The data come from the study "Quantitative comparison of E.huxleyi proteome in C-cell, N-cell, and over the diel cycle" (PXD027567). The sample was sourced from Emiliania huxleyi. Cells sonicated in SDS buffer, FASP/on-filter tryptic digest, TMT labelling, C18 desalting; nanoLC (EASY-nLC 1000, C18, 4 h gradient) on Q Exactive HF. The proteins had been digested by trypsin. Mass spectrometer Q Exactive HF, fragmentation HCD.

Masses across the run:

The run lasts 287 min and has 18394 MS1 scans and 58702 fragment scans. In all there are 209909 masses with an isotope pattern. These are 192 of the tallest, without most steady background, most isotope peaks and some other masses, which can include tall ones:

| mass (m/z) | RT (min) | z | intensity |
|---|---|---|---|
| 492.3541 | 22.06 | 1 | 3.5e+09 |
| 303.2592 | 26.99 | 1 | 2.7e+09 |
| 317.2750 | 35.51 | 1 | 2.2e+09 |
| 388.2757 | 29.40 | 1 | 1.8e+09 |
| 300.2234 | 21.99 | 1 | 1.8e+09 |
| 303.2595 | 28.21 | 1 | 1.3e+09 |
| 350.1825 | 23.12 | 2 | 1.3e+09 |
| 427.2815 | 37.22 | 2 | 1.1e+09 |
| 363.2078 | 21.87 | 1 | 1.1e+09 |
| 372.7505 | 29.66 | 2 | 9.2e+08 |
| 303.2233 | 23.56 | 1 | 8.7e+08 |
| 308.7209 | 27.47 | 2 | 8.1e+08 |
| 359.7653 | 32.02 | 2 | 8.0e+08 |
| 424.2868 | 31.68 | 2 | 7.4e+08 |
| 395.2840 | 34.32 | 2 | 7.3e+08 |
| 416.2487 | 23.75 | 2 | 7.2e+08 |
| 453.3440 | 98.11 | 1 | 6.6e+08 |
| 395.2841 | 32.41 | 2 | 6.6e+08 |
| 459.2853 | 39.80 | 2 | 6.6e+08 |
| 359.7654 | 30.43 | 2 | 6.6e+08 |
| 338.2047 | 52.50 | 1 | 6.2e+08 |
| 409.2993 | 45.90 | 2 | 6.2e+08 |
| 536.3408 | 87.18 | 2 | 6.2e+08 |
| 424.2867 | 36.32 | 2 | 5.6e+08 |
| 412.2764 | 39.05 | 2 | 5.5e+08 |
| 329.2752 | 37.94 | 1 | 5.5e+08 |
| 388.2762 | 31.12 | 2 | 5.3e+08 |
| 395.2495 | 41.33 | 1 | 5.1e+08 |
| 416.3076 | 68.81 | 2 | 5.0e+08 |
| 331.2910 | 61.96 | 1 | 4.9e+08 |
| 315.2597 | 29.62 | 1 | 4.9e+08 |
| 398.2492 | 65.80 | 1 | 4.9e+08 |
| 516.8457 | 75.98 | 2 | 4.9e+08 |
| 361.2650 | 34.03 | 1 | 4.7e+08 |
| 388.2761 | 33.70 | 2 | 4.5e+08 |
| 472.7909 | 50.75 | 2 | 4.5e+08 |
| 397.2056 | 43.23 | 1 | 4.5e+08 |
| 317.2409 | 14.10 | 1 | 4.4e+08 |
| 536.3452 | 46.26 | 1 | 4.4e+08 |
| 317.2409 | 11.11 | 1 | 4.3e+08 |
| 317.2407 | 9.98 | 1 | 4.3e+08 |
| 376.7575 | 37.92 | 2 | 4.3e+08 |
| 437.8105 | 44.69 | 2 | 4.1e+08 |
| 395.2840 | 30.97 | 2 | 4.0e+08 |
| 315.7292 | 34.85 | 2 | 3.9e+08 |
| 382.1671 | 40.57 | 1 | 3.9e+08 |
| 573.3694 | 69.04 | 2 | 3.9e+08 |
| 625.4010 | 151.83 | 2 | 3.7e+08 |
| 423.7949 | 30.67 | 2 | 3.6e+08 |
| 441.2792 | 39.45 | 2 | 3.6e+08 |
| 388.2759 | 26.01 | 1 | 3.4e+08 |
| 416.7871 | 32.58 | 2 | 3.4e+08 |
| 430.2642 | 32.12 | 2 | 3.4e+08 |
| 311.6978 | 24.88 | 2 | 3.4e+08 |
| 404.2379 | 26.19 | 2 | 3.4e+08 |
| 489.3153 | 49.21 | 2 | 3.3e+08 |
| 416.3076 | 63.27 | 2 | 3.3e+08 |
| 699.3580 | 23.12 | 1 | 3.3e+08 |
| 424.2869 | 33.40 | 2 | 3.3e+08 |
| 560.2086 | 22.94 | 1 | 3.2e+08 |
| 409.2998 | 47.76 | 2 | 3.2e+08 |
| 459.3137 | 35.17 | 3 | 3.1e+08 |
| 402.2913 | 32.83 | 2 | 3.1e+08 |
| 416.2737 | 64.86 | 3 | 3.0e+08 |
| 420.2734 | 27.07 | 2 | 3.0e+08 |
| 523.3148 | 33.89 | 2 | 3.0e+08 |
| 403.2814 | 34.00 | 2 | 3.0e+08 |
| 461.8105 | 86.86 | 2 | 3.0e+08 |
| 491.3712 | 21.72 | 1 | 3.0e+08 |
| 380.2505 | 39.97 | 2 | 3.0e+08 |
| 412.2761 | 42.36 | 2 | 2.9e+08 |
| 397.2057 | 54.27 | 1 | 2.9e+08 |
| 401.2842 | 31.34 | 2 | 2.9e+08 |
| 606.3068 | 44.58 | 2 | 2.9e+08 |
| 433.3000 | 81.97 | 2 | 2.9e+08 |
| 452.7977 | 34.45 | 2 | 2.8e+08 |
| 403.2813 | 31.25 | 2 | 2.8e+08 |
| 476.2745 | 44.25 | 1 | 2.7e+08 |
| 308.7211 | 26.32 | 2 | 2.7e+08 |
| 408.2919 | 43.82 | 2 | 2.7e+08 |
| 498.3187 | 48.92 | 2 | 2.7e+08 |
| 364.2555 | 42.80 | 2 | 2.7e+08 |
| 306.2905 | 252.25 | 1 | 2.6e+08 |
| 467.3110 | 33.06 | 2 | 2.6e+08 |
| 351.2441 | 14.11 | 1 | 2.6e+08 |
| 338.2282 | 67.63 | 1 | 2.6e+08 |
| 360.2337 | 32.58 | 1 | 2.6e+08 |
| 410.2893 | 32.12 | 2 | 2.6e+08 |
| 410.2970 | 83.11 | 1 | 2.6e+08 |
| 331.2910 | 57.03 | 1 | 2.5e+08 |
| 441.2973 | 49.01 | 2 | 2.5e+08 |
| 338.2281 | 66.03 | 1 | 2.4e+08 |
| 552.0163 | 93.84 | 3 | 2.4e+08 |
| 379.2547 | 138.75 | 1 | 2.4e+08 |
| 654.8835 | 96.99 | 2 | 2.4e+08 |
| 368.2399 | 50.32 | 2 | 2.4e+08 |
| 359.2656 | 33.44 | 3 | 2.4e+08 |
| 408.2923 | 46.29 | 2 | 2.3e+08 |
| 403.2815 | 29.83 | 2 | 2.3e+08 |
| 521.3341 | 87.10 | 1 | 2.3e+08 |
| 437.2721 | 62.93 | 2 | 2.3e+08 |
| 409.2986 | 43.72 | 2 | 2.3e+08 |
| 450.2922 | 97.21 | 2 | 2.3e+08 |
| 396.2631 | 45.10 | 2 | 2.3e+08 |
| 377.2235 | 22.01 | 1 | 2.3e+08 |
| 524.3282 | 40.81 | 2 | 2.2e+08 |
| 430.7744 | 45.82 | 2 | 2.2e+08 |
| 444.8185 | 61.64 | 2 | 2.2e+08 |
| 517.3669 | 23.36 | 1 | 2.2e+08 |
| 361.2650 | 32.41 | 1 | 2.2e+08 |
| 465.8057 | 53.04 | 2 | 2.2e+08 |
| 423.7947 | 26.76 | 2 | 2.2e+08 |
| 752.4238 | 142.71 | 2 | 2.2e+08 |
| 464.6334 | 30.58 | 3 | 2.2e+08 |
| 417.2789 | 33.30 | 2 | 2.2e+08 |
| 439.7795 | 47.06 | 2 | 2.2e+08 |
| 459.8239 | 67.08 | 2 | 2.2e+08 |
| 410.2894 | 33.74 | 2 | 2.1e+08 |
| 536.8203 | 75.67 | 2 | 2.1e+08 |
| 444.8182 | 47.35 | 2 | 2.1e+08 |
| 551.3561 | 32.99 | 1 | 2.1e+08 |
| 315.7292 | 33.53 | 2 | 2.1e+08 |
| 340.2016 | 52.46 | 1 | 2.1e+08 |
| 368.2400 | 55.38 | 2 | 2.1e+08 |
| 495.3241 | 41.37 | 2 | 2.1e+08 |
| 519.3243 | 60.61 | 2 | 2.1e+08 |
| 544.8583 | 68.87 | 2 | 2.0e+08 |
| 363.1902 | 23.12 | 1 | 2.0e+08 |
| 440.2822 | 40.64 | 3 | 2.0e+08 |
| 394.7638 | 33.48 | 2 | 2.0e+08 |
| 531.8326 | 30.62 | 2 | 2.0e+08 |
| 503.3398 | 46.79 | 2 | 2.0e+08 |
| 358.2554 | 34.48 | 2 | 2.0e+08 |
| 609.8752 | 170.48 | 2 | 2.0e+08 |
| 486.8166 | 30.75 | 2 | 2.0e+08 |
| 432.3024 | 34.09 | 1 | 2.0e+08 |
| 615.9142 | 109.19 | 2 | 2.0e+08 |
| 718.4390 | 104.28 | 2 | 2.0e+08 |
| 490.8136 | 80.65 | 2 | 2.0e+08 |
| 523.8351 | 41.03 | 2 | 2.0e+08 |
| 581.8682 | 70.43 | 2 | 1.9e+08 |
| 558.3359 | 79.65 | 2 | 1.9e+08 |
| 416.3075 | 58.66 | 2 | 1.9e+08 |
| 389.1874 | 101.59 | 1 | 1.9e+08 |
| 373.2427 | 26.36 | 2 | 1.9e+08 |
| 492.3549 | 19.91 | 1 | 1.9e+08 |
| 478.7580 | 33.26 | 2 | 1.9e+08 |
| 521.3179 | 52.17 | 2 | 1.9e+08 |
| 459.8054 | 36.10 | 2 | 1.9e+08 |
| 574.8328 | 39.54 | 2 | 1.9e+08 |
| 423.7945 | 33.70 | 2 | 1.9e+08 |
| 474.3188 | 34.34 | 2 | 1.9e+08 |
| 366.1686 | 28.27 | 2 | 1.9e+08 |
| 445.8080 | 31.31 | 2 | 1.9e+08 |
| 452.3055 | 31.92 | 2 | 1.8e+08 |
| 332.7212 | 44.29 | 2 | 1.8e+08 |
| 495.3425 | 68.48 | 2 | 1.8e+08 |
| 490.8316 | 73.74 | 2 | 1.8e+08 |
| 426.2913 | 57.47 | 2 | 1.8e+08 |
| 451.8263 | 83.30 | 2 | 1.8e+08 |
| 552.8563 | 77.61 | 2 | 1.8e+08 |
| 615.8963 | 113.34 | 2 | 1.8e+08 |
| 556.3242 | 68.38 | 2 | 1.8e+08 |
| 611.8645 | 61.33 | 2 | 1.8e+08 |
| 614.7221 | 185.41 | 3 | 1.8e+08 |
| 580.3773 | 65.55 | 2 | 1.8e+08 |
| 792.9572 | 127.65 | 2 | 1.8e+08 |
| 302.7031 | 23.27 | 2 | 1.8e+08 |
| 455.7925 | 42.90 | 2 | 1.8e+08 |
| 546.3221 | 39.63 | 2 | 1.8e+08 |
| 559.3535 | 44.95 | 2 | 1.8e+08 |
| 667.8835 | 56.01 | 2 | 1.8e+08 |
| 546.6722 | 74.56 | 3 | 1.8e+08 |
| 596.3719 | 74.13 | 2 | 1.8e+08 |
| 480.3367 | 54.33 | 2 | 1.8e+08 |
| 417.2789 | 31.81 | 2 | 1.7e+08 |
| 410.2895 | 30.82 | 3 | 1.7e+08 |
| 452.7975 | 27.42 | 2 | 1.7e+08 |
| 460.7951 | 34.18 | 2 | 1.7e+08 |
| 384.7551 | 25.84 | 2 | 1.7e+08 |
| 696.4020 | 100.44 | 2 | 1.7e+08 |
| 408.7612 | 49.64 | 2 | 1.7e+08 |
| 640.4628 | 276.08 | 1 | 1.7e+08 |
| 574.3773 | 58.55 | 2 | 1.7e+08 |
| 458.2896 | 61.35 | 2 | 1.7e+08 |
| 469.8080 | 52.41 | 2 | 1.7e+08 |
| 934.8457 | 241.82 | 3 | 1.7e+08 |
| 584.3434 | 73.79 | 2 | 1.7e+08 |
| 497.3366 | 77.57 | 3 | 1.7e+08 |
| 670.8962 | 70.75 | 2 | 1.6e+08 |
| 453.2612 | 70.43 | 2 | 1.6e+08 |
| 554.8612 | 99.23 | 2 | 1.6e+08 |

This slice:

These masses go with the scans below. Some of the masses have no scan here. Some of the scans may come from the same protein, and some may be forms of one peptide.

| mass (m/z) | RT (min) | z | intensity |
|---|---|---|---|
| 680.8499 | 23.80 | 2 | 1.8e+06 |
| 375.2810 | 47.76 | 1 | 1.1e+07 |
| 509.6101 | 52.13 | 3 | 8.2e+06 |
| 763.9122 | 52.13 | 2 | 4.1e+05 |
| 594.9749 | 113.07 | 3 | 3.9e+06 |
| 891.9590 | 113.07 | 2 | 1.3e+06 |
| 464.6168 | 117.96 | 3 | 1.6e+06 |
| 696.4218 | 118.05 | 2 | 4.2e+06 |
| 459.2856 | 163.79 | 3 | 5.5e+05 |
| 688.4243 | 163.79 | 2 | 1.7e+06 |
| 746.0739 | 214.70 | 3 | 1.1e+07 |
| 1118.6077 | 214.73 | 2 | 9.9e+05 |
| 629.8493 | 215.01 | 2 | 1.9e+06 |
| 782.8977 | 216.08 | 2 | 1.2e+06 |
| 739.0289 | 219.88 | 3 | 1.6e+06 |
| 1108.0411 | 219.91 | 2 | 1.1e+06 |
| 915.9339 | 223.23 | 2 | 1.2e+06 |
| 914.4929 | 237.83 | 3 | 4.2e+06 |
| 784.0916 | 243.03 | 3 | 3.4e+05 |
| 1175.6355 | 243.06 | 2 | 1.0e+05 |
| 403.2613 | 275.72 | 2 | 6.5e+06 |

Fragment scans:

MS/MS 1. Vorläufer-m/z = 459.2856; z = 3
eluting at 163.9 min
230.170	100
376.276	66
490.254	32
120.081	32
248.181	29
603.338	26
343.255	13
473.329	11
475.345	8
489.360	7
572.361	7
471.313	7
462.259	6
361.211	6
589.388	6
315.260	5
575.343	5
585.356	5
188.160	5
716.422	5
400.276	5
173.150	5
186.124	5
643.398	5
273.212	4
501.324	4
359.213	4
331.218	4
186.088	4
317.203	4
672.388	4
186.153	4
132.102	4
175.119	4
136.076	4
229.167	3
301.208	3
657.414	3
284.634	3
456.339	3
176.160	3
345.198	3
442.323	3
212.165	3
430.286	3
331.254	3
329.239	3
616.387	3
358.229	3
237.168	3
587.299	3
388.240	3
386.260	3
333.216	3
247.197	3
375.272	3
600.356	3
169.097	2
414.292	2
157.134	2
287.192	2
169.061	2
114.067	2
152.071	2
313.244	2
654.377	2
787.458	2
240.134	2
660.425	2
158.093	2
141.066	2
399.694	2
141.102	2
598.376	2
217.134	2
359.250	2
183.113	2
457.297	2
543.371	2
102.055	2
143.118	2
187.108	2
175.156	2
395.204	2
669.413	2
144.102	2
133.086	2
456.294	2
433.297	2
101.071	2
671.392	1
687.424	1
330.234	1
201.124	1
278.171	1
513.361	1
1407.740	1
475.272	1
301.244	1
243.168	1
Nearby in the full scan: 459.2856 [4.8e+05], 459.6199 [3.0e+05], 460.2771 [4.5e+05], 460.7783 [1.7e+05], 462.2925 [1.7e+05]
Peptide: [+229.1629]-MELLANVK[+229.1629], 0.99
Annotation: y1 = 376.28 | y2 = 475.35 | y3 = 589.39 | y4 = 660.43 | b1 = 361.21 | b2 = 490.25 | b3 = 603.34 | b4 = 716.42 | b5 = 787.46 | y1-NH3 = 359.25 | y3-NH3 = 572.36 | y4-NH3 = 643.40 | a1 = 333.22 | a2 = 462.26 | a3 = 575.34 | Imm-E = 102.06 | whole tag = 230.17

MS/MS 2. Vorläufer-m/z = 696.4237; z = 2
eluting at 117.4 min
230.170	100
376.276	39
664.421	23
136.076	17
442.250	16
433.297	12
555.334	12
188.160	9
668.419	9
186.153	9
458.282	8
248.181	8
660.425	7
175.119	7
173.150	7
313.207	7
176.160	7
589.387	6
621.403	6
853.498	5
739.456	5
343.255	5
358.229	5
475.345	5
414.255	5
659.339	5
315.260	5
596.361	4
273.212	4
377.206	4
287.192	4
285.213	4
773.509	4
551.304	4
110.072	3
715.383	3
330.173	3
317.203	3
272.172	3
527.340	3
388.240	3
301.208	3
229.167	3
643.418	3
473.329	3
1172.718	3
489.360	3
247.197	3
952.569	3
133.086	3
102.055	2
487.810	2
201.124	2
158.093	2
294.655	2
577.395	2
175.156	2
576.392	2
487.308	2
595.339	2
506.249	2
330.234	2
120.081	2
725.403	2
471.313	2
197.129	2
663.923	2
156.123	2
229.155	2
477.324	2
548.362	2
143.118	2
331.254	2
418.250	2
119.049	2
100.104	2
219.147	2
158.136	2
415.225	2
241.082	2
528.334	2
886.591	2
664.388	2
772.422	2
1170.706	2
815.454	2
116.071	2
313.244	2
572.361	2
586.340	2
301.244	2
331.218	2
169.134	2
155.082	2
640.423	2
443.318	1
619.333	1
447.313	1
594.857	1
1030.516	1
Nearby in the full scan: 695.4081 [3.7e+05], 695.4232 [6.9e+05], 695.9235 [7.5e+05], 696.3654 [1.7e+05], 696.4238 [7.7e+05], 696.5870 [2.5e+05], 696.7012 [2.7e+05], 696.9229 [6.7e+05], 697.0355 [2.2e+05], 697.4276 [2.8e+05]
Compared with scan 1, the neutral mass is about 16.00 Da heavier. Shared peaks include that scan's y1, y2, y3 and y4. Moved by the same mass: scan 1's b1 to 377.21, b2 to 506.25, b3 to 619.33.
Peptide: [+229.1629]-M[+15.9949]ELLANVK[+229.1629], 0.90
Annotation: y1 = 376.28 | y2 = 475.35 | y3 = 589.39 | y4 = 660.43 | y5 = 773.51 | y6 = 886.59 | b1 = 377.21 | b2 = 506.25 | b3 = 619.33 | y3-NH3 = 572.36 | b2-CH4SO = 442.25 | b3-CH4SO = 555.33 | b4-CH4SO = 668.42 | b5-CH4SO = 739.46 | b6-CH4SO = 853.50 | b7-CH4SO = 952.57 | p-CH4SO 2+ = 664.42 | Imm-E = 102.06 | whole tag = 230.17

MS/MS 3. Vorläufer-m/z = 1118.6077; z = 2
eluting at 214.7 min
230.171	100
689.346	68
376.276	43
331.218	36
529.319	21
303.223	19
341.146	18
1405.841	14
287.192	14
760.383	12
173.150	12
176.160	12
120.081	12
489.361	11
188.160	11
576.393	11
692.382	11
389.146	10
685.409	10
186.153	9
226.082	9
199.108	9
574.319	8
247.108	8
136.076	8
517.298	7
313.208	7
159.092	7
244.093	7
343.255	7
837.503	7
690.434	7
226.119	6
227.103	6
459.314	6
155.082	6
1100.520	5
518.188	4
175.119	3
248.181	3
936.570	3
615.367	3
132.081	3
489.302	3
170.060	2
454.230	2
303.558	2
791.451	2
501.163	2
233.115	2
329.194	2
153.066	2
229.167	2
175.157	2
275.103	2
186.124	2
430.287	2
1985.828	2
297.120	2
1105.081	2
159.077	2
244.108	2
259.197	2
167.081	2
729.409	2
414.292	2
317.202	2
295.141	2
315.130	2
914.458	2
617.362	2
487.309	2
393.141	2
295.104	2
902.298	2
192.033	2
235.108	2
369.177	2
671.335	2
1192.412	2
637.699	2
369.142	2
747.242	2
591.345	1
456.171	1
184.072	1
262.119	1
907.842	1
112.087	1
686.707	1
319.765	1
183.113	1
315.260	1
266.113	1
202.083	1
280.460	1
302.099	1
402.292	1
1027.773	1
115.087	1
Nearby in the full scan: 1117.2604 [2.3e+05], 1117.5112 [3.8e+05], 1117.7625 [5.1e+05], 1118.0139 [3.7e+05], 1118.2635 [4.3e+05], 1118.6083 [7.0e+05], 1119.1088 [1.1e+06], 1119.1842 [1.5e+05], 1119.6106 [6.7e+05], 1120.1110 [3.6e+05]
Peptide: [+229.1629]-TWGDAPGADLSVFNSLK[+229.1629], 0.99
Annotation: y1 = 376.28 | y2 = 489.36 | y3 = 576.39 | y4 = 690.43 | y5 = 837.50 | y6 = 936.57 | b1 = 331.22 | b2 = 517.30 | b3 = 574.32 | b4 = 689.35 | b5 = 760.38 | b7 = 914.46 | b9 = 1100.52 | y9-H2O 2+ = 617.36 | b4-H2O = 671.34 | a1 = 303.22 | a2 = 489.30 | int. APG = 226.12 | int. GDA = 244.09 | int. GDAP = 341.15 | int. PGADL = 454.23 | Imm-F = 120.08 | Imm-W = 159.09 | whole tag = 230.17

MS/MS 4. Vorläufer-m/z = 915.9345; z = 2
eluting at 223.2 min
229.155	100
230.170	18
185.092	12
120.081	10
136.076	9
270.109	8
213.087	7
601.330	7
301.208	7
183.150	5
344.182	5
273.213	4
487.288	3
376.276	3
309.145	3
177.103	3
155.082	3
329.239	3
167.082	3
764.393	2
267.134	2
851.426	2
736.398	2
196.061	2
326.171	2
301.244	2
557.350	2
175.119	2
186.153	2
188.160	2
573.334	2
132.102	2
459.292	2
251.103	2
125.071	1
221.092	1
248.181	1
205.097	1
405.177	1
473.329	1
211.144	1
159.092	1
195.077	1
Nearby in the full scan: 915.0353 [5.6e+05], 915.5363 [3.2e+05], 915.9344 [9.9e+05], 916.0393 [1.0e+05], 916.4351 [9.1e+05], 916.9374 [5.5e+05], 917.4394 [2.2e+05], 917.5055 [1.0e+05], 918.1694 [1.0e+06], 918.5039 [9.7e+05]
Peptide: [+229.1629]-AWNYSPGDYGFDPL, 0.99
Annotation: y1 = 132.10 | y2 = 229.16 | y3 = 344.18 | b1 = 301.21 | b2 = 487.29 | b3 = 601.33 | b4 = 764.39 | b5 = 851.43 | y2-H2O = 211.14 | y3-H2O = 326.17 | a1 = 273.21 | a2 = 459.29 | a3 = 573.33 | a4 = 736.40 | int. PG = 155.08 | int. SP-H2O = 167.08 | int. GF-CO = 177.10 | int. SP = 185.09 | int. GF = 205.10 | int. DP = 213.09 | int. YG = 221.09 | int. YS = 251.10 | int. PGD = 270.11 | int. YSPG = 405.18 | Imm-F = 120.08 | Imm-Y = 136.08 | Imm-W = 159.09 | whole tag = 230.17

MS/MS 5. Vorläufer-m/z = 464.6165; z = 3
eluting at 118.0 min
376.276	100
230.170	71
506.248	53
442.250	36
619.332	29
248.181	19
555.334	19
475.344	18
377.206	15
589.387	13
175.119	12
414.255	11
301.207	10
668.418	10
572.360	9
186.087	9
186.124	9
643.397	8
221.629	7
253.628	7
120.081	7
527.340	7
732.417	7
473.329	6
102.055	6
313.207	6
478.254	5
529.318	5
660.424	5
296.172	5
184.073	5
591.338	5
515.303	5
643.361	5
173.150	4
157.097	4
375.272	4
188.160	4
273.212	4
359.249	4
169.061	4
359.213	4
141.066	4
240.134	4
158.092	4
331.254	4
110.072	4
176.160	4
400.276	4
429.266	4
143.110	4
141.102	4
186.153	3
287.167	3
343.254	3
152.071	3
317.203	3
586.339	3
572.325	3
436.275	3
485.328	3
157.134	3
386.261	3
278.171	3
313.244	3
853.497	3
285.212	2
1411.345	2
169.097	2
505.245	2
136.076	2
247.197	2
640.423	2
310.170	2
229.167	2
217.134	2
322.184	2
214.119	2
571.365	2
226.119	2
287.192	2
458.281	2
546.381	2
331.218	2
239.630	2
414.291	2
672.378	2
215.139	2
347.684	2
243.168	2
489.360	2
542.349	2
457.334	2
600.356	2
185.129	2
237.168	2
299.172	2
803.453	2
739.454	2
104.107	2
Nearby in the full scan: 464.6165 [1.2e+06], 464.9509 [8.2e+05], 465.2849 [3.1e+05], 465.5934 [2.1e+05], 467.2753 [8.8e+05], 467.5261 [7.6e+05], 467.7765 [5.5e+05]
Same neutral mass as scan 2, at another charge. Recurring here: that scan's b1, b2, b3, y1, y2, y3 and y4.
Peptide: [+229.1629]-M[+15.9949]ELLANVK[+229.1629], 0.99
Annotation: y1 = 376.28 | y2 = 475.34 | y3 = 589.39 | y4 = 660.42 | b1 = 377.21 | b2 = 506.25 | b3 = 619.33 | b4 = 732.42 | b5 = 803.45 | y1-NH3 = 359.25 | y2-H2O = 457.33 | y3-NH3 = 572.36 | y4-NH3 = 643.40 | b2-CH4SO = 442.25 | b3-CH4SO = 555.33 | b4-CH4SO = 668.42 | b5-CH4SO = 739.45 | b6-CH4SO = 853.50 | a2 = 478.25 | a3 = 591.34 | int. LAN = 299.17 | Imm-E = 102.06 | whole tag = 230.17

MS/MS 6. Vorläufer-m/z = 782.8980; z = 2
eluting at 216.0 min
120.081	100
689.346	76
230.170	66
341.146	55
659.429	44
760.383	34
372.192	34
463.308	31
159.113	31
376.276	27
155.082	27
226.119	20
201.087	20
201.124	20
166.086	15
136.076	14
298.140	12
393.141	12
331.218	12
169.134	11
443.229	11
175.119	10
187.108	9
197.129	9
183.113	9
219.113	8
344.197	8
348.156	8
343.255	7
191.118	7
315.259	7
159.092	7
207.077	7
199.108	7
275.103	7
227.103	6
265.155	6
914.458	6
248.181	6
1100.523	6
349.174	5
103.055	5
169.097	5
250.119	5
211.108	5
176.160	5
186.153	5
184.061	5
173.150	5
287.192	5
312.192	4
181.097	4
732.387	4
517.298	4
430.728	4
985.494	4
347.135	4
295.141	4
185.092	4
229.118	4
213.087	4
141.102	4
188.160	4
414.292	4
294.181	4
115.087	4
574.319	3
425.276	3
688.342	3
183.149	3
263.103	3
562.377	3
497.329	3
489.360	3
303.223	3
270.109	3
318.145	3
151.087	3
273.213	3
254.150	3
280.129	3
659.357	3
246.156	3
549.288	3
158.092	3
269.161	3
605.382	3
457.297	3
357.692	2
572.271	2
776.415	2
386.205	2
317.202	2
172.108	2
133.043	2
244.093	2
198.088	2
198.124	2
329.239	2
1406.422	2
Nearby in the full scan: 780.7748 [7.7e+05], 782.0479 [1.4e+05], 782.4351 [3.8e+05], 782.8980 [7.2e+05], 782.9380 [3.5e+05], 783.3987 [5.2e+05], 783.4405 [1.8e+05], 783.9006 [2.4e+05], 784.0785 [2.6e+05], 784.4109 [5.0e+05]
Compared with scan 3, the neutral mass is about 671.42 Da lighter. Recurring here: scan 3's b1, b2, b3, b4, b5, b7 and b9. Moved by the same mass: that scan's y5 to 166.09 (y1 here), y6 to 265.16 (y2 here).
Peptide: [+229.1629]-TWGDAPGADLSVF, 0.99
Annotation: y1 = 166.09 | y2 = 265.16 | b1 = 331.22 | b2 = 517.30 | b3 = 574.32 | b4 = 689.35 | b5 = 760.38 | b7 = 914.46 | b8 = 985.49 | b9 = 1100.52 | a1 = 303.22 | a5 = 732.39 | int. APG = 226.12 | int. GDA = 244.09 | int. GDAP = 341.15 | Imm-F = 120.08 | Imm-W = 159.09 | whole tag = 230.17

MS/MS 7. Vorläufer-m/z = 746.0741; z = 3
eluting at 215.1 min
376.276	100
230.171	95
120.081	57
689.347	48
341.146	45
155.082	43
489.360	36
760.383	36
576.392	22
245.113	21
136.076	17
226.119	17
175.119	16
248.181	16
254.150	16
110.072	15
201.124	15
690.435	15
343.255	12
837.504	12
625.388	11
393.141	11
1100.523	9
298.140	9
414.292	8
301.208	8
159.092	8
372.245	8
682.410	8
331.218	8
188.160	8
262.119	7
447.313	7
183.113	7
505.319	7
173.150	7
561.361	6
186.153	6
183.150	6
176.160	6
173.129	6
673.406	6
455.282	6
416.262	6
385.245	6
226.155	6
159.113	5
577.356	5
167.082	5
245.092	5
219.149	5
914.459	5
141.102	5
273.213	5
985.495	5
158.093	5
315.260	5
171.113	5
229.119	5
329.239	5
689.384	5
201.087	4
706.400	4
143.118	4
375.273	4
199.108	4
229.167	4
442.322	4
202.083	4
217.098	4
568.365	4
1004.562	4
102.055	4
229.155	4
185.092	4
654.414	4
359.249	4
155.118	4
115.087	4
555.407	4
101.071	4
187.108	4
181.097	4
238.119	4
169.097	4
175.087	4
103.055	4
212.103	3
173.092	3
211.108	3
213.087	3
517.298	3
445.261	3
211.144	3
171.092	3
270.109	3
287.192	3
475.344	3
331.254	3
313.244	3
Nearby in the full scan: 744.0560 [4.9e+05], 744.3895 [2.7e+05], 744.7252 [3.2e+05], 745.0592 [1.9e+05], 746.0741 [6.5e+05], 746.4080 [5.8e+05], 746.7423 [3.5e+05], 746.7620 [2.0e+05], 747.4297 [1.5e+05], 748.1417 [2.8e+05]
Same neutral mass as scan 3, at another charge and at about the same time. Recurring here: scan 3's b5, b7, b9, y1, y2, y3, y4 and y5.
Peptide: [+229.1629]-TWGDAPGADLSVFNSLK[+229.1629], 0.99
Annotation: y1 = 376.28 | y2 = 489.36 | y3 = 576.39 | y4 = 690.44 | y5 = 837.50 | b1 = 331.22 | b2 = 517.30 | b4 = 689.35 | b5 = 760.38 | b7 = 914.46 | b8 = 985.50 | b9 = 1100.52 | y1-NH3 = 359.25 | y4-NH3 = 673.41 | int. APG = 226.12 | int. GDAP = 341.15 | Imm-F = 120.08 | Imm-W = 159.09 | whole tag = 230.17

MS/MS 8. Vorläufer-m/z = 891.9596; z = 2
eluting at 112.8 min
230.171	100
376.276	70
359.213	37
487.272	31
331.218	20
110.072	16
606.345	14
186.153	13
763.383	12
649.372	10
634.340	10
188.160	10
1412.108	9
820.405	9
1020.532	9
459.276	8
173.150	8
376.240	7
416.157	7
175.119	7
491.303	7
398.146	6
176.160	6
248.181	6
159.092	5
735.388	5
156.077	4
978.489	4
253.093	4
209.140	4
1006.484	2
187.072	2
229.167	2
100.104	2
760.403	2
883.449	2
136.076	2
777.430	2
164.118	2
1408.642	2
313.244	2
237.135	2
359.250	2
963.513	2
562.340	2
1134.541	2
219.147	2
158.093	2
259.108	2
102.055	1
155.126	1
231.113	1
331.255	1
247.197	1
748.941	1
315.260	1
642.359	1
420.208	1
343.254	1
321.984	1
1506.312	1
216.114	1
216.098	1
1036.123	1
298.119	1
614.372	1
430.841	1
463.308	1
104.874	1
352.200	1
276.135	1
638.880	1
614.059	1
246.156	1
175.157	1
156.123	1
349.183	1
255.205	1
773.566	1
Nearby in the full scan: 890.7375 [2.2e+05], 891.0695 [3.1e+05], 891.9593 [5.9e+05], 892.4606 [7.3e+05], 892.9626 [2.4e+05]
Peptide: [+229.1629]-EQFEGWQSADK[+229.1629], 0.99
Annotation: y1 = 376.28 | y2 = 491.30 | y3 = 562.34 | y4 = 649.37 | y5 = 777.43 | y6 = 963.51 | y7 = 1020.53 | b1 = 359.21 | b2 = 487.27 | b3 = 634.34 | b4 = 763.38 | b5 = 820.41 | b6 = 1006.48 | b7 = 1134.54 | y1-NH3 = 359.25 | y5-NH3 = 760.40 | a1 = 331.22 | a2 = 459.28 | a3 = 606.35 | a4 = 735.39 | a6 = 978.49 | p-NH3 2+ = 883.45 | int. EG = 187.07 | int. QS = 216.10 | int. QF = 276.14 | Imm-E = 102.06 | Imm-W = 159.09 | whole tag = 230.17

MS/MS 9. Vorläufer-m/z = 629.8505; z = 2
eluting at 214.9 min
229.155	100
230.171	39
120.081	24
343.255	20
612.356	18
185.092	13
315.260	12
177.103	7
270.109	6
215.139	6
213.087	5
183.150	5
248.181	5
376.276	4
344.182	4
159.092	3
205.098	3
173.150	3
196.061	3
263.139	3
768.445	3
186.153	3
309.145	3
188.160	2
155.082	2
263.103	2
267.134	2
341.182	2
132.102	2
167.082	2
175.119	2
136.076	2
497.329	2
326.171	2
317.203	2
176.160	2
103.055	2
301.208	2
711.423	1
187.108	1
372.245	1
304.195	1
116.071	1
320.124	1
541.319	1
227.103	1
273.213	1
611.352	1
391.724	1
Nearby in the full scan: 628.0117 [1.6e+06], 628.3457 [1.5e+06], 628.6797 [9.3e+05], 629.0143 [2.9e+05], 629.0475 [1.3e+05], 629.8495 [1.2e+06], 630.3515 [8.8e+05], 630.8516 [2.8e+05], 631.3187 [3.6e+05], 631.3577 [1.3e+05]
Peptide: [+229.1629]-LPGDVGFDPL, 0.99
Annotation: y1 = 132.10 | y2 = 229.16 | y3 = 344.18 | b1 = 343.26 | b3 = 497.33 | b4 = 612.36 | b5 = 711.42 | b6 = 768.45 | y3-H2O = 326.17 | a1 = 315.26 | int. PG = 155.08 | int. GF-CO = 177.10 | int. DP-CO = 185.09 | int. GF = 205.10 | int. DP = 213.09 | int. FD = 263.10 | int. PGD = 270.11 | int. GFD = 320.12 | Imm-F = 120.08 | whole tag = 230.17

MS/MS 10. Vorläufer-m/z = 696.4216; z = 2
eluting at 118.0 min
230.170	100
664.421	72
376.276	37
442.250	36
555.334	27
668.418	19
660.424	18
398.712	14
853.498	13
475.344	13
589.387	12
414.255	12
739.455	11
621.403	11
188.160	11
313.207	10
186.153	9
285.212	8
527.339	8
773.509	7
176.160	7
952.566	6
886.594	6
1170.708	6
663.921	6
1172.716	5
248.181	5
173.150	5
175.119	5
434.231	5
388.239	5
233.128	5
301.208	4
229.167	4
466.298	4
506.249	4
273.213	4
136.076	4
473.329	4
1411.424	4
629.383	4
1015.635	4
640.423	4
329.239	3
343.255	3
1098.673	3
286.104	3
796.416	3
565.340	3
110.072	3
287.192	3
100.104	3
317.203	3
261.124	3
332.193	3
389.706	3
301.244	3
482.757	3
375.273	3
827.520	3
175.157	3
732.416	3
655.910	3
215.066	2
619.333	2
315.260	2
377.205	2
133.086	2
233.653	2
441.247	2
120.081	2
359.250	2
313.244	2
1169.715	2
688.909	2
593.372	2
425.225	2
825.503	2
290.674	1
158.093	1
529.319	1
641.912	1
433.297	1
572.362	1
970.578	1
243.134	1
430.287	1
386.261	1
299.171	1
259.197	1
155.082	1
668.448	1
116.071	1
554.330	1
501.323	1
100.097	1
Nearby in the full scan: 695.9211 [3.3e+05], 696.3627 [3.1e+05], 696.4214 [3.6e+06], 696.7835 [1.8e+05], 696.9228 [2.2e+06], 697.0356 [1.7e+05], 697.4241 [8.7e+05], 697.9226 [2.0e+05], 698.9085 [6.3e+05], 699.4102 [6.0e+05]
Same neutral mass as scan 5, in a different charge state and at about the same time. Recurring here: scan 5's b1, b2, b3, b4, y1, y2, y3 and y4.
Peptide: [+229.1629]-M[+15.9949]ELLANVK[+229.1629], 0.99
Annotation: y1 = 376.28 | y2 = 475.34 | y3 = 589.39 | y4 = 660.42 | y5 = 773.51 | y6 = 886.59 | y7 = 1015.64 | b1 = 377.21 | b2 = 506.25 | b3 = 619.33 | b4 = 732.42 | y1-NH3 = 359.25 | y3-NH3 = 572.36 | b2-CH4SO = 442.25 | b3-CH4SO = 555.33 | b4-CH4SO = 668.42 | b5-CH4SO = 739.46 | b6-CH4SO = 853.50 | b7-CH4SO = 952.57 | p-CH4SO 2+ = 664.42 | whole tag = 230.17

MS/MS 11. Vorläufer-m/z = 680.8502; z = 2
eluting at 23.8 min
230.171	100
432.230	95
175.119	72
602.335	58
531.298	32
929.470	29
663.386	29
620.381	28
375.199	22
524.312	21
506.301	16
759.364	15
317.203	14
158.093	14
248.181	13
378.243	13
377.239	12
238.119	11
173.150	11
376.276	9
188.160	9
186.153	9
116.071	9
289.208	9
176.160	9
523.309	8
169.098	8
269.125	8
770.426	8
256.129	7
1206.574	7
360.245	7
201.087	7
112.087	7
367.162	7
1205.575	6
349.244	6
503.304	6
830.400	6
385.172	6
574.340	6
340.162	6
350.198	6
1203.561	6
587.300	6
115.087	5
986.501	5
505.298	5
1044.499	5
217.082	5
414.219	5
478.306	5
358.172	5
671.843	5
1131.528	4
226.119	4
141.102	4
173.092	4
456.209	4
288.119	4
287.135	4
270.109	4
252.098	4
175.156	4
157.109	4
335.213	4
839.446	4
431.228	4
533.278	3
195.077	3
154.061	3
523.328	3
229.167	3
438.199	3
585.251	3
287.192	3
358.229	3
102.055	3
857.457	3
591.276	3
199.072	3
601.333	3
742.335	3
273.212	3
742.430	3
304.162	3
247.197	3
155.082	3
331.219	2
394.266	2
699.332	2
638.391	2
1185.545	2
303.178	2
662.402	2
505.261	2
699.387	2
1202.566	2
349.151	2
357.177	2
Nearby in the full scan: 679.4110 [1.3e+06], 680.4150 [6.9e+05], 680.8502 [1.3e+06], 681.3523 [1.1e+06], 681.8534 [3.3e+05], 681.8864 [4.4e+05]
Peptide: [+229.1629]-SDVAPASEAER, 0.99
Annotation: y1 = 175.12 | y2 = 304.16 | y3 = 375.20 | y5 = 591.28 | y7 = 759.36 | y8 = 830.40 | y9 = 929.47 | y10 = 1044.50 | b1 = 317.20 | b2 = 432.23 | b3 = 531.30 | b4 = 602.34 | b5 = 699.39 | b6 = 770.43 | b7 = 857.46 | b8 = 986.50 | y1-H2O = 157.11 | y1-NH3 = 158.09 | y2-NH3 = 287.14 | y3-NH3 = 358.17 | y7-NH3 = 742.34 | b2-H2O = 414.22 | b7-H2O = 839.45 | a1 = 289.21 | a3 = 503.30 | a4 = 574.34 | a6 = 742.43 | p-H2O 2+ = 671.84 | int. AP-CO = 141.10 | int. AP = 169.10 | int. EA-CO = 173.09 | int. SE-H2O = 199.07 | int. EA = 201.09 | int. SE = 217.08 | int. PAS-H2O = 238.12 | int. PAS = 256.13 | int. ASE-H2O = 270.11 | int. ASE = 288.12 | int. PASE = 385.17 | int. PASEA = 456.21 | int. PASEAE = 585.25 | Imm-E = 102.06 | Imm-R-NH3 = 112.09 | whole tag = 230.17

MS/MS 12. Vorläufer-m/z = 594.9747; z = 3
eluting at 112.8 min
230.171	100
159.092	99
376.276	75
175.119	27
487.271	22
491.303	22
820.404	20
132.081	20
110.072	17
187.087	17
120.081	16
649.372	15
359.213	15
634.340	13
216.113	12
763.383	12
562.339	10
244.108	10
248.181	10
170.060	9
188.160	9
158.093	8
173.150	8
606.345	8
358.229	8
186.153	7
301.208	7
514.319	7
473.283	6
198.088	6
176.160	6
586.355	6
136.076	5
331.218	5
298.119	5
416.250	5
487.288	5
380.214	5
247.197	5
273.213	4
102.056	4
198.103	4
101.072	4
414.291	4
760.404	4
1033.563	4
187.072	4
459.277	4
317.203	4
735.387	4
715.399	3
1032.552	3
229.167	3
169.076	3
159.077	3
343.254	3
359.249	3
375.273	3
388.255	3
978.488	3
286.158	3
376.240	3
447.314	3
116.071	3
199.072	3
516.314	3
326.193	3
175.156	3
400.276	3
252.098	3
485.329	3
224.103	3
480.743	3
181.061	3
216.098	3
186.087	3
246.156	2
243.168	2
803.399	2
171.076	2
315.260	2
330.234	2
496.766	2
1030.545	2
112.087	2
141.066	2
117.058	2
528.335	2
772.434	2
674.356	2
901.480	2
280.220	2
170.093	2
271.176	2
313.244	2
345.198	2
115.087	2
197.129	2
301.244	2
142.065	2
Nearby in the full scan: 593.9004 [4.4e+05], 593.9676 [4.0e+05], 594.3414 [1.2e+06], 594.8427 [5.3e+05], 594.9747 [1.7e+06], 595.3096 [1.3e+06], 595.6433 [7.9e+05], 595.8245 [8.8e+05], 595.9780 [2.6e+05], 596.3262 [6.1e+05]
The same neutral mass as scan 8, at another charge and at about the same time. The peaks in common include that scan's b2, b3, b4, b5, y1, y2, y3 and y4.
Peptide: [+229.1629]-EQFEGWQSADK[+229.1629], 0.99
Annotation: y1 = 376.28 | y2 = 491.30 | y2 2+ = 246.16 | y3 = 562.34 | y4 = 649.37 | b1 = 359.21 | b2 = 487.27 | b3 = 634.34 | b4 = 763.38 | b5 = 820.40 | y1-NH3 = 359.25 | y5-NH3 = 760.40 | y5-H2O 2+ = 380.21 | a1 = 331.22 | a2 = 459.28 | a3 = 606.35 | a4 = 735.39 | int. SA-H2O = 141.07 | int. SA = 159.08 | int. EG = 187.07 | int. QS-H2O = 198.09 | int. QS = 216.10 | int. GW-CO = 216.11 | int. GW = 244.11 | Imm-Q = 101.07 | Imm-E = 102.06 | Imm-F = 120.08 | Imm-W = 159.09 | whole tag = 230.17

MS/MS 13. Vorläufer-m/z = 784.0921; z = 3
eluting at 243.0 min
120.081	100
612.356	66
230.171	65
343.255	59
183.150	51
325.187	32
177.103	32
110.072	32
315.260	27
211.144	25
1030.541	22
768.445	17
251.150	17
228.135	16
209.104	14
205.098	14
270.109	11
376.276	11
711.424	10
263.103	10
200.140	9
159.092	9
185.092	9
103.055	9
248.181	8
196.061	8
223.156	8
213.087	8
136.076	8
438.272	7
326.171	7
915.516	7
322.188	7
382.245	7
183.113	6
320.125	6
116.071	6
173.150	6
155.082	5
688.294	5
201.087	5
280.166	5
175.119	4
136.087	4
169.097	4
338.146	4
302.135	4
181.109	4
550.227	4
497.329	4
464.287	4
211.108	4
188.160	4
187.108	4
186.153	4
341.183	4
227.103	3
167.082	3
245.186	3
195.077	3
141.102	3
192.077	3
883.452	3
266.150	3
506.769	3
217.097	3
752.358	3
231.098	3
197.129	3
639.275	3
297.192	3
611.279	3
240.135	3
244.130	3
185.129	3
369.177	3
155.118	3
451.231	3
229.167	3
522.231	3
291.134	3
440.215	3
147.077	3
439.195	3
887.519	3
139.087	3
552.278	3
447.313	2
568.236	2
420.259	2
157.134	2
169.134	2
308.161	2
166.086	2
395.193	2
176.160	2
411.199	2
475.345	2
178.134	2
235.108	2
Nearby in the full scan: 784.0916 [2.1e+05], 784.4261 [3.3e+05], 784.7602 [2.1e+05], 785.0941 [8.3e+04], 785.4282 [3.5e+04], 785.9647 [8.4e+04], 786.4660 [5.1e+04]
Relative to scan 9, the neutral mass is about 1091.57 Da heavier. The peaks in common include that scan's b1, b3, b4, b5 and b6.
Peptide: [+229.1629]-LPGDVGFDPLNLAETEAHLL, 0.99
Annotation: y2 = 245.19 | y3 = 382.25 | y8 = 883.45 | b1 = 343.26 | b3 = 497.33 | b4 = 612.36 | b5 = 711.42 | b6 = 768.45 | b7 = 915.52 | b8 = 1030.54 | a1 = 315.26 | a7 = 887.52 | int. PGD = 270.11 | int. AET = 302.14 | int. GFD = 320.13 | int. AHL = 322.19 | int. PLN = 325.19 | int. DPL = 326.17 | int. EAH = 338.15 | int. PGDV = 369.18 | int. PLNL = 438.27 | int. TEAH = 439.20 | int. DPLN = 440.22 | int. EAHL = 451.23 | Imm-H = 110.07 | Imm-F = 120.08 | whole tag = 230.17

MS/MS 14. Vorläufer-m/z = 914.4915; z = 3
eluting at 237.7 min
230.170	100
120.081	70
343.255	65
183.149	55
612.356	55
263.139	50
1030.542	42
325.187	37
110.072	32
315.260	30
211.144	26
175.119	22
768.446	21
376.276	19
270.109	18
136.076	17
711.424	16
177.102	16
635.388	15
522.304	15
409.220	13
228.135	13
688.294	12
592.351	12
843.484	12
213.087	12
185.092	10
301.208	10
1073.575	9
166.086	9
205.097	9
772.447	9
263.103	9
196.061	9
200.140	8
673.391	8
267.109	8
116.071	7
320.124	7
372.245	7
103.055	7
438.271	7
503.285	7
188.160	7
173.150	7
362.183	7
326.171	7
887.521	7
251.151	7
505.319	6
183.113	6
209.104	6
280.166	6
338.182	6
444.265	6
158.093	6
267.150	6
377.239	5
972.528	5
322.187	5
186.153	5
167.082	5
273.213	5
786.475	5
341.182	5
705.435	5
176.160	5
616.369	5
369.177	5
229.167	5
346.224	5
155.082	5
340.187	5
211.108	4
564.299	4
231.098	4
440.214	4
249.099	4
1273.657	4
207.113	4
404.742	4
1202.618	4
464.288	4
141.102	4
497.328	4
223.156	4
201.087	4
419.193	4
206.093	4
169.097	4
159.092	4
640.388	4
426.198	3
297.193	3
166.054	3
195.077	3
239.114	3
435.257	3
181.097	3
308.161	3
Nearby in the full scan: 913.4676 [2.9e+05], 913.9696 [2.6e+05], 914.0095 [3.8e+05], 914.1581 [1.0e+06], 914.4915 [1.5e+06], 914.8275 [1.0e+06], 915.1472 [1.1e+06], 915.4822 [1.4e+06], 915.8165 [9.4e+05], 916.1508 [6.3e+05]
Peptide: [+229.1629]-LPGDVGFDPLNLAETEAHLLAYR at M+1, 0.99
Annotation: y1 = 175.12 | y2 = 338.18 | y3 = 409.22 | y4 = 522.30 | y5 = 635.39 | y6 = 772.45 | y7 = 843.48 | y8 = 972.53 | y9 = 1073.58 | y10 = 1202.62 | y11 = 1273.66 | b1 = 343.26 | b3 = 497.33 | b4 = 612.36 | b5 = 711.42 | b6 = 768.45 | b8 = 1030.54 | y1-NH3 = 158.09 | a1 = 315.26 | int. PGD = 270.11 | int. GFD = 320.12 | int. AHL = 322.19 | int. PLN = 325.19 | int. DPL = 326.17 | int. PGDV = 369.18 | int. DVGF = 419.19 | int. PGDVG = 426.20 | int. PLNL = 438.27 | int. DPLN = 440.21 | Imm-H = 110.07 | Imm-F = 120.08 | Imm-Y = 136.08 | whole tag = 230.17

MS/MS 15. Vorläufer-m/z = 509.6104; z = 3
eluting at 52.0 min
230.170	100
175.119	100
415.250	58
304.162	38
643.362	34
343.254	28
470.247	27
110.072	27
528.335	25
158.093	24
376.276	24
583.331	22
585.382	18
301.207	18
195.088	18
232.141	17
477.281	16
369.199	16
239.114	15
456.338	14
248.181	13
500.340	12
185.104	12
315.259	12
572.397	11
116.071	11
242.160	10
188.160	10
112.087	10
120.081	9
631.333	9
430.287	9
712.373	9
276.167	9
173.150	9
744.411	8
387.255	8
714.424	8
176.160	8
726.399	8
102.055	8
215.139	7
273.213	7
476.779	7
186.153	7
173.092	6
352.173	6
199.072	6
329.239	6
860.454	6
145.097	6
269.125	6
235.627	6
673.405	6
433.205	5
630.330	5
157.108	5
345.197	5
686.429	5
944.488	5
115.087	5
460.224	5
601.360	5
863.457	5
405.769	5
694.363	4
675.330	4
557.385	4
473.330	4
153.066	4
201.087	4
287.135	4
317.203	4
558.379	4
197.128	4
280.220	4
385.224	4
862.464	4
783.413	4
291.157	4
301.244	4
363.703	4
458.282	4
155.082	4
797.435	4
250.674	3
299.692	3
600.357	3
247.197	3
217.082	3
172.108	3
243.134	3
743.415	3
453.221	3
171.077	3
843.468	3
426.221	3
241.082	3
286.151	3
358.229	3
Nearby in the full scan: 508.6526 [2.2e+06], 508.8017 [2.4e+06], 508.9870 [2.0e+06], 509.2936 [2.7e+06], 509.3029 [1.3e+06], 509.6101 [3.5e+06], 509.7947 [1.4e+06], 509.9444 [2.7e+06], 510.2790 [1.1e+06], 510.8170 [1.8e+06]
Peptide: [+229.1629]-ANIDTAEITHGR, 0.99
Annotation: y1 = 175.12 | y2 = 232.14 | y3 = 369.20 | y3 2+ = 185.10 | y4 = 470.25 | y4 2+ = 235.63 | y5 = 583.33 | y6 = 712.37 | y7 = 783.41 | b1 = 301.21 | b2 = 415.25 | b3 = 528.34 | b4 = 643.36 | b5 = 744.41 | b7 = 944.49 | y1-H2O = 157.11 | y1-NH3 = 158.09 | y3-NH3 = 352.17 | y4-NH3 = 453.22 | y6-H2O = 694.36 | b5-H2O = 726.40 | b6-H2O = 797.44 | a1 = 273.21 | a2 = 387.26 | a3 = 500.34 | int. TA-CO = 145.10 | int. TA-H2O = 155.08 | int. TA = 173.09 | int. HG = 195.09 | int. IT-H2O = 197.13 | int. DT-H2O = 199.07 | int. AE = 201.09 | int. IT = 215.14 | int. DT = 217.08 | int. TH = 239.11 | int. EI = 243.13 | Imm-E = 102.06 | Imm-H = 110.07 | Imm-R-NH3 = 112.09 | whole tag = 230.17

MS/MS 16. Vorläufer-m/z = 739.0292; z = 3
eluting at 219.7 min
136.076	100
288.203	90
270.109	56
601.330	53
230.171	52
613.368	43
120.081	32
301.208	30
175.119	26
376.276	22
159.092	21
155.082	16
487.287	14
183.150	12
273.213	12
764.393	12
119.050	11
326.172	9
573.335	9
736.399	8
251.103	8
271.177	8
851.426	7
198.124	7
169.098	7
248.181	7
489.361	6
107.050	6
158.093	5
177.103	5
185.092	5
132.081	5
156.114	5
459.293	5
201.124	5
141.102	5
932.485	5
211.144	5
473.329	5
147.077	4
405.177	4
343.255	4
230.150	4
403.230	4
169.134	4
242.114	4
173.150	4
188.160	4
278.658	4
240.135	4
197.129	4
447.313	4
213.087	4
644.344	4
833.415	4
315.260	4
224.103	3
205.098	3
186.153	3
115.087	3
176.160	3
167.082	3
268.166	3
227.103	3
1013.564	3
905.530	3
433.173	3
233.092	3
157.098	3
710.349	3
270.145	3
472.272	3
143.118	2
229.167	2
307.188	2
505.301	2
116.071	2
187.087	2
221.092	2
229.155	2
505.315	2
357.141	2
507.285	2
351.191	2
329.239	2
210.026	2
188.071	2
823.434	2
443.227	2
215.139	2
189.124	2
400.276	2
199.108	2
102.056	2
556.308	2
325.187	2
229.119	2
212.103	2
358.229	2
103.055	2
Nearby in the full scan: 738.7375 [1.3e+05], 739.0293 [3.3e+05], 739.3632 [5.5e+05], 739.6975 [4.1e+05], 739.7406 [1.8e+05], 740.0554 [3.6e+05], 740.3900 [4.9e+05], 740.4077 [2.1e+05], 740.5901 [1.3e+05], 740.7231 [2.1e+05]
Relative to scan 4, this peptide measures about 384.21 Da heavier. Shared peaks include that scan's b1, b2, b3, b4 and b5. Moved by the same mass: scan 4's y2 to 613.37 (y5 here).
Peptide: [+229.1629]-AWNYSPGDYGFDPLDLR, 0.98
Annotation: y1 = 175.12 | y2 = 288.20 | y3 = 403.23 | y5 = 613.37 | y5 2+ = 307.19 | y8 = 932.49 | b1 = 301.21 | b2 = 487.29 | b3 = 601.33 | b4 = 764.39 | b5 = 851.43 | y1-NH3 = 158.09 | y2-NH3 = 271.18 | b5-H2O = 833.42 | a1 = 273.21 | a2 = 459.29 | a3 = 573.34 | a4 = 736.40 | a5 = 823.43 | int. PG = 155.08 | int. SP-CO = 157.10 | int. SP-H2O = 167.08 | int. GF-CO = 177.10 | int. PL-CO = 183.15 | int. SP = 185.09 | int. LD-CO = 201.12 | int. GF = 205.10 | int. PL = 211.14 | int. DP = 213.09 | int. YG = 221.09 | int. SPG-H2O = 224.10 | int. LD = 229.12 | int. YS-H2O = 233.09 | int. SPG = 242.11 | int. YS = 251.10 | int. PGD = 270.11 | int. DPL = 326.17 | int. SPGD = 357.14 | int. YSPG = 405.18 | int. PGDY = 433.17 | Imm-F = 120.08 | Imm-Y = 136.08 | Imm-W = 159.09 | whole tag = 230.17

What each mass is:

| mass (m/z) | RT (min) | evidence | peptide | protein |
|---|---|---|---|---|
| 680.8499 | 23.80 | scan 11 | [+229.1629]-SDVAPASEAER | Light harvesting protein (R1DB89) |
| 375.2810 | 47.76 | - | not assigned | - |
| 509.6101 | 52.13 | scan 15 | [+229.1629]-ANIDTAEITHGR | Light harvesting protein (R1DB89) |
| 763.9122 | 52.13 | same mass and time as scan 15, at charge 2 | [+229.1629]-ANIDTAEITHGR | Light harvesting protein (R1DB89) |
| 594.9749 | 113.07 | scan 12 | [+229.1629]-EQFEGWQSADK[+229.1629] | Light harvesting protein (R1DB89) |
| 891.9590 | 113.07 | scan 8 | [+229.1629]-EQFEGWQSADK[+229.1629] | Light harvesting protein (R1DB89) |
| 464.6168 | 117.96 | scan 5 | [+229.1629]-M[+15.9949]ELLANVK[+229.1629] | Light harvesting protein (R1DB89) |
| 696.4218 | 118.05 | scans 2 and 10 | [+229.1629]-M[+15.9949]ELLANVK[+229.1629] | Light harvesting protein (R1DB89) |
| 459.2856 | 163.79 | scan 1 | [+229.1629]-MELLANVK[+229.1629] | Light harvesting protein (R1DB89) |
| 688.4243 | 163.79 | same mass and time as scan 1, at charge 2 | [+229.1629]-MELLANVK[+229.1629] | Light harvesting protein (R1DB89) |
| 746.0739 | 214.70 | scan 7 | [+229.1629]-TWGDAPGADLSVFNSLK[+229.1629] | Light harvesting protein (R1DB89) |
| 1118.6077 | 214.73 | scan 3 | [+229.1629]-TWGDAPGADLSVFNSLK[+229.1629] | Light harvesting protein (R1DB89) |
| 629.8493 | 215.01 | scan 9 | [+229.1629]-LPGDVGFDPL | Light harvesting protein (R1DB89) |
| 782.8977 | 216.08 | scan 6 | [+229.1629]-TWGDAPGADLSVF | Light harvesting protein (R1DB89) |
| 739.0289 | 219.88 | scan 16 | [+229.1629]-AWNYSPGDYGFDPLDLR | Light harvesting protein (R1DB89) |
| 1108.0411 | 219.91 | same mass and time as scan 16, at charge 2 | [+229.1629]-AWNYSPGDYGFDPLDLR | Light harvesting protein (R1DB89) |
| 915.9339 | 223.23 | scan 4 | [+229.1629]-AWNYSPGDYGFDPL | Light harvesting protein (R1DB89) |
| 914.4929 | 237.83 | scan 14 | [+229.1629]-LPGDVGFDPLNLAETEAHLLAYR at M+1 | Light harvesting protein (R1DB89) |
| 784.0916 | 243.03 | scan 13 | [+229.1629]-LPGDVGFDPLNLAETEAHLL | Light harvesting protein (R1DB89) |
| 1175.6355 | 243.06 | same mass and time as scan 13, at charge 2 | [+229.1629]-LPGDVGFDPLNLAETEAHLL | Light harvesting protein (R1DB89) |
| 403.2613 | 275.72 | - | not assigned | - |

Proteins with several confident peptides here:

- Scans 1, 2, 3, 4, 5, 6, 7, 8, 9, 10, 11, 12, 13, 14, 15 and 16: 11 peptides of Light harvesting protein (Lhcf46_1, R1DB89). These scans cover residues 68-107, 184-211 and 222-252 of its 299 residues.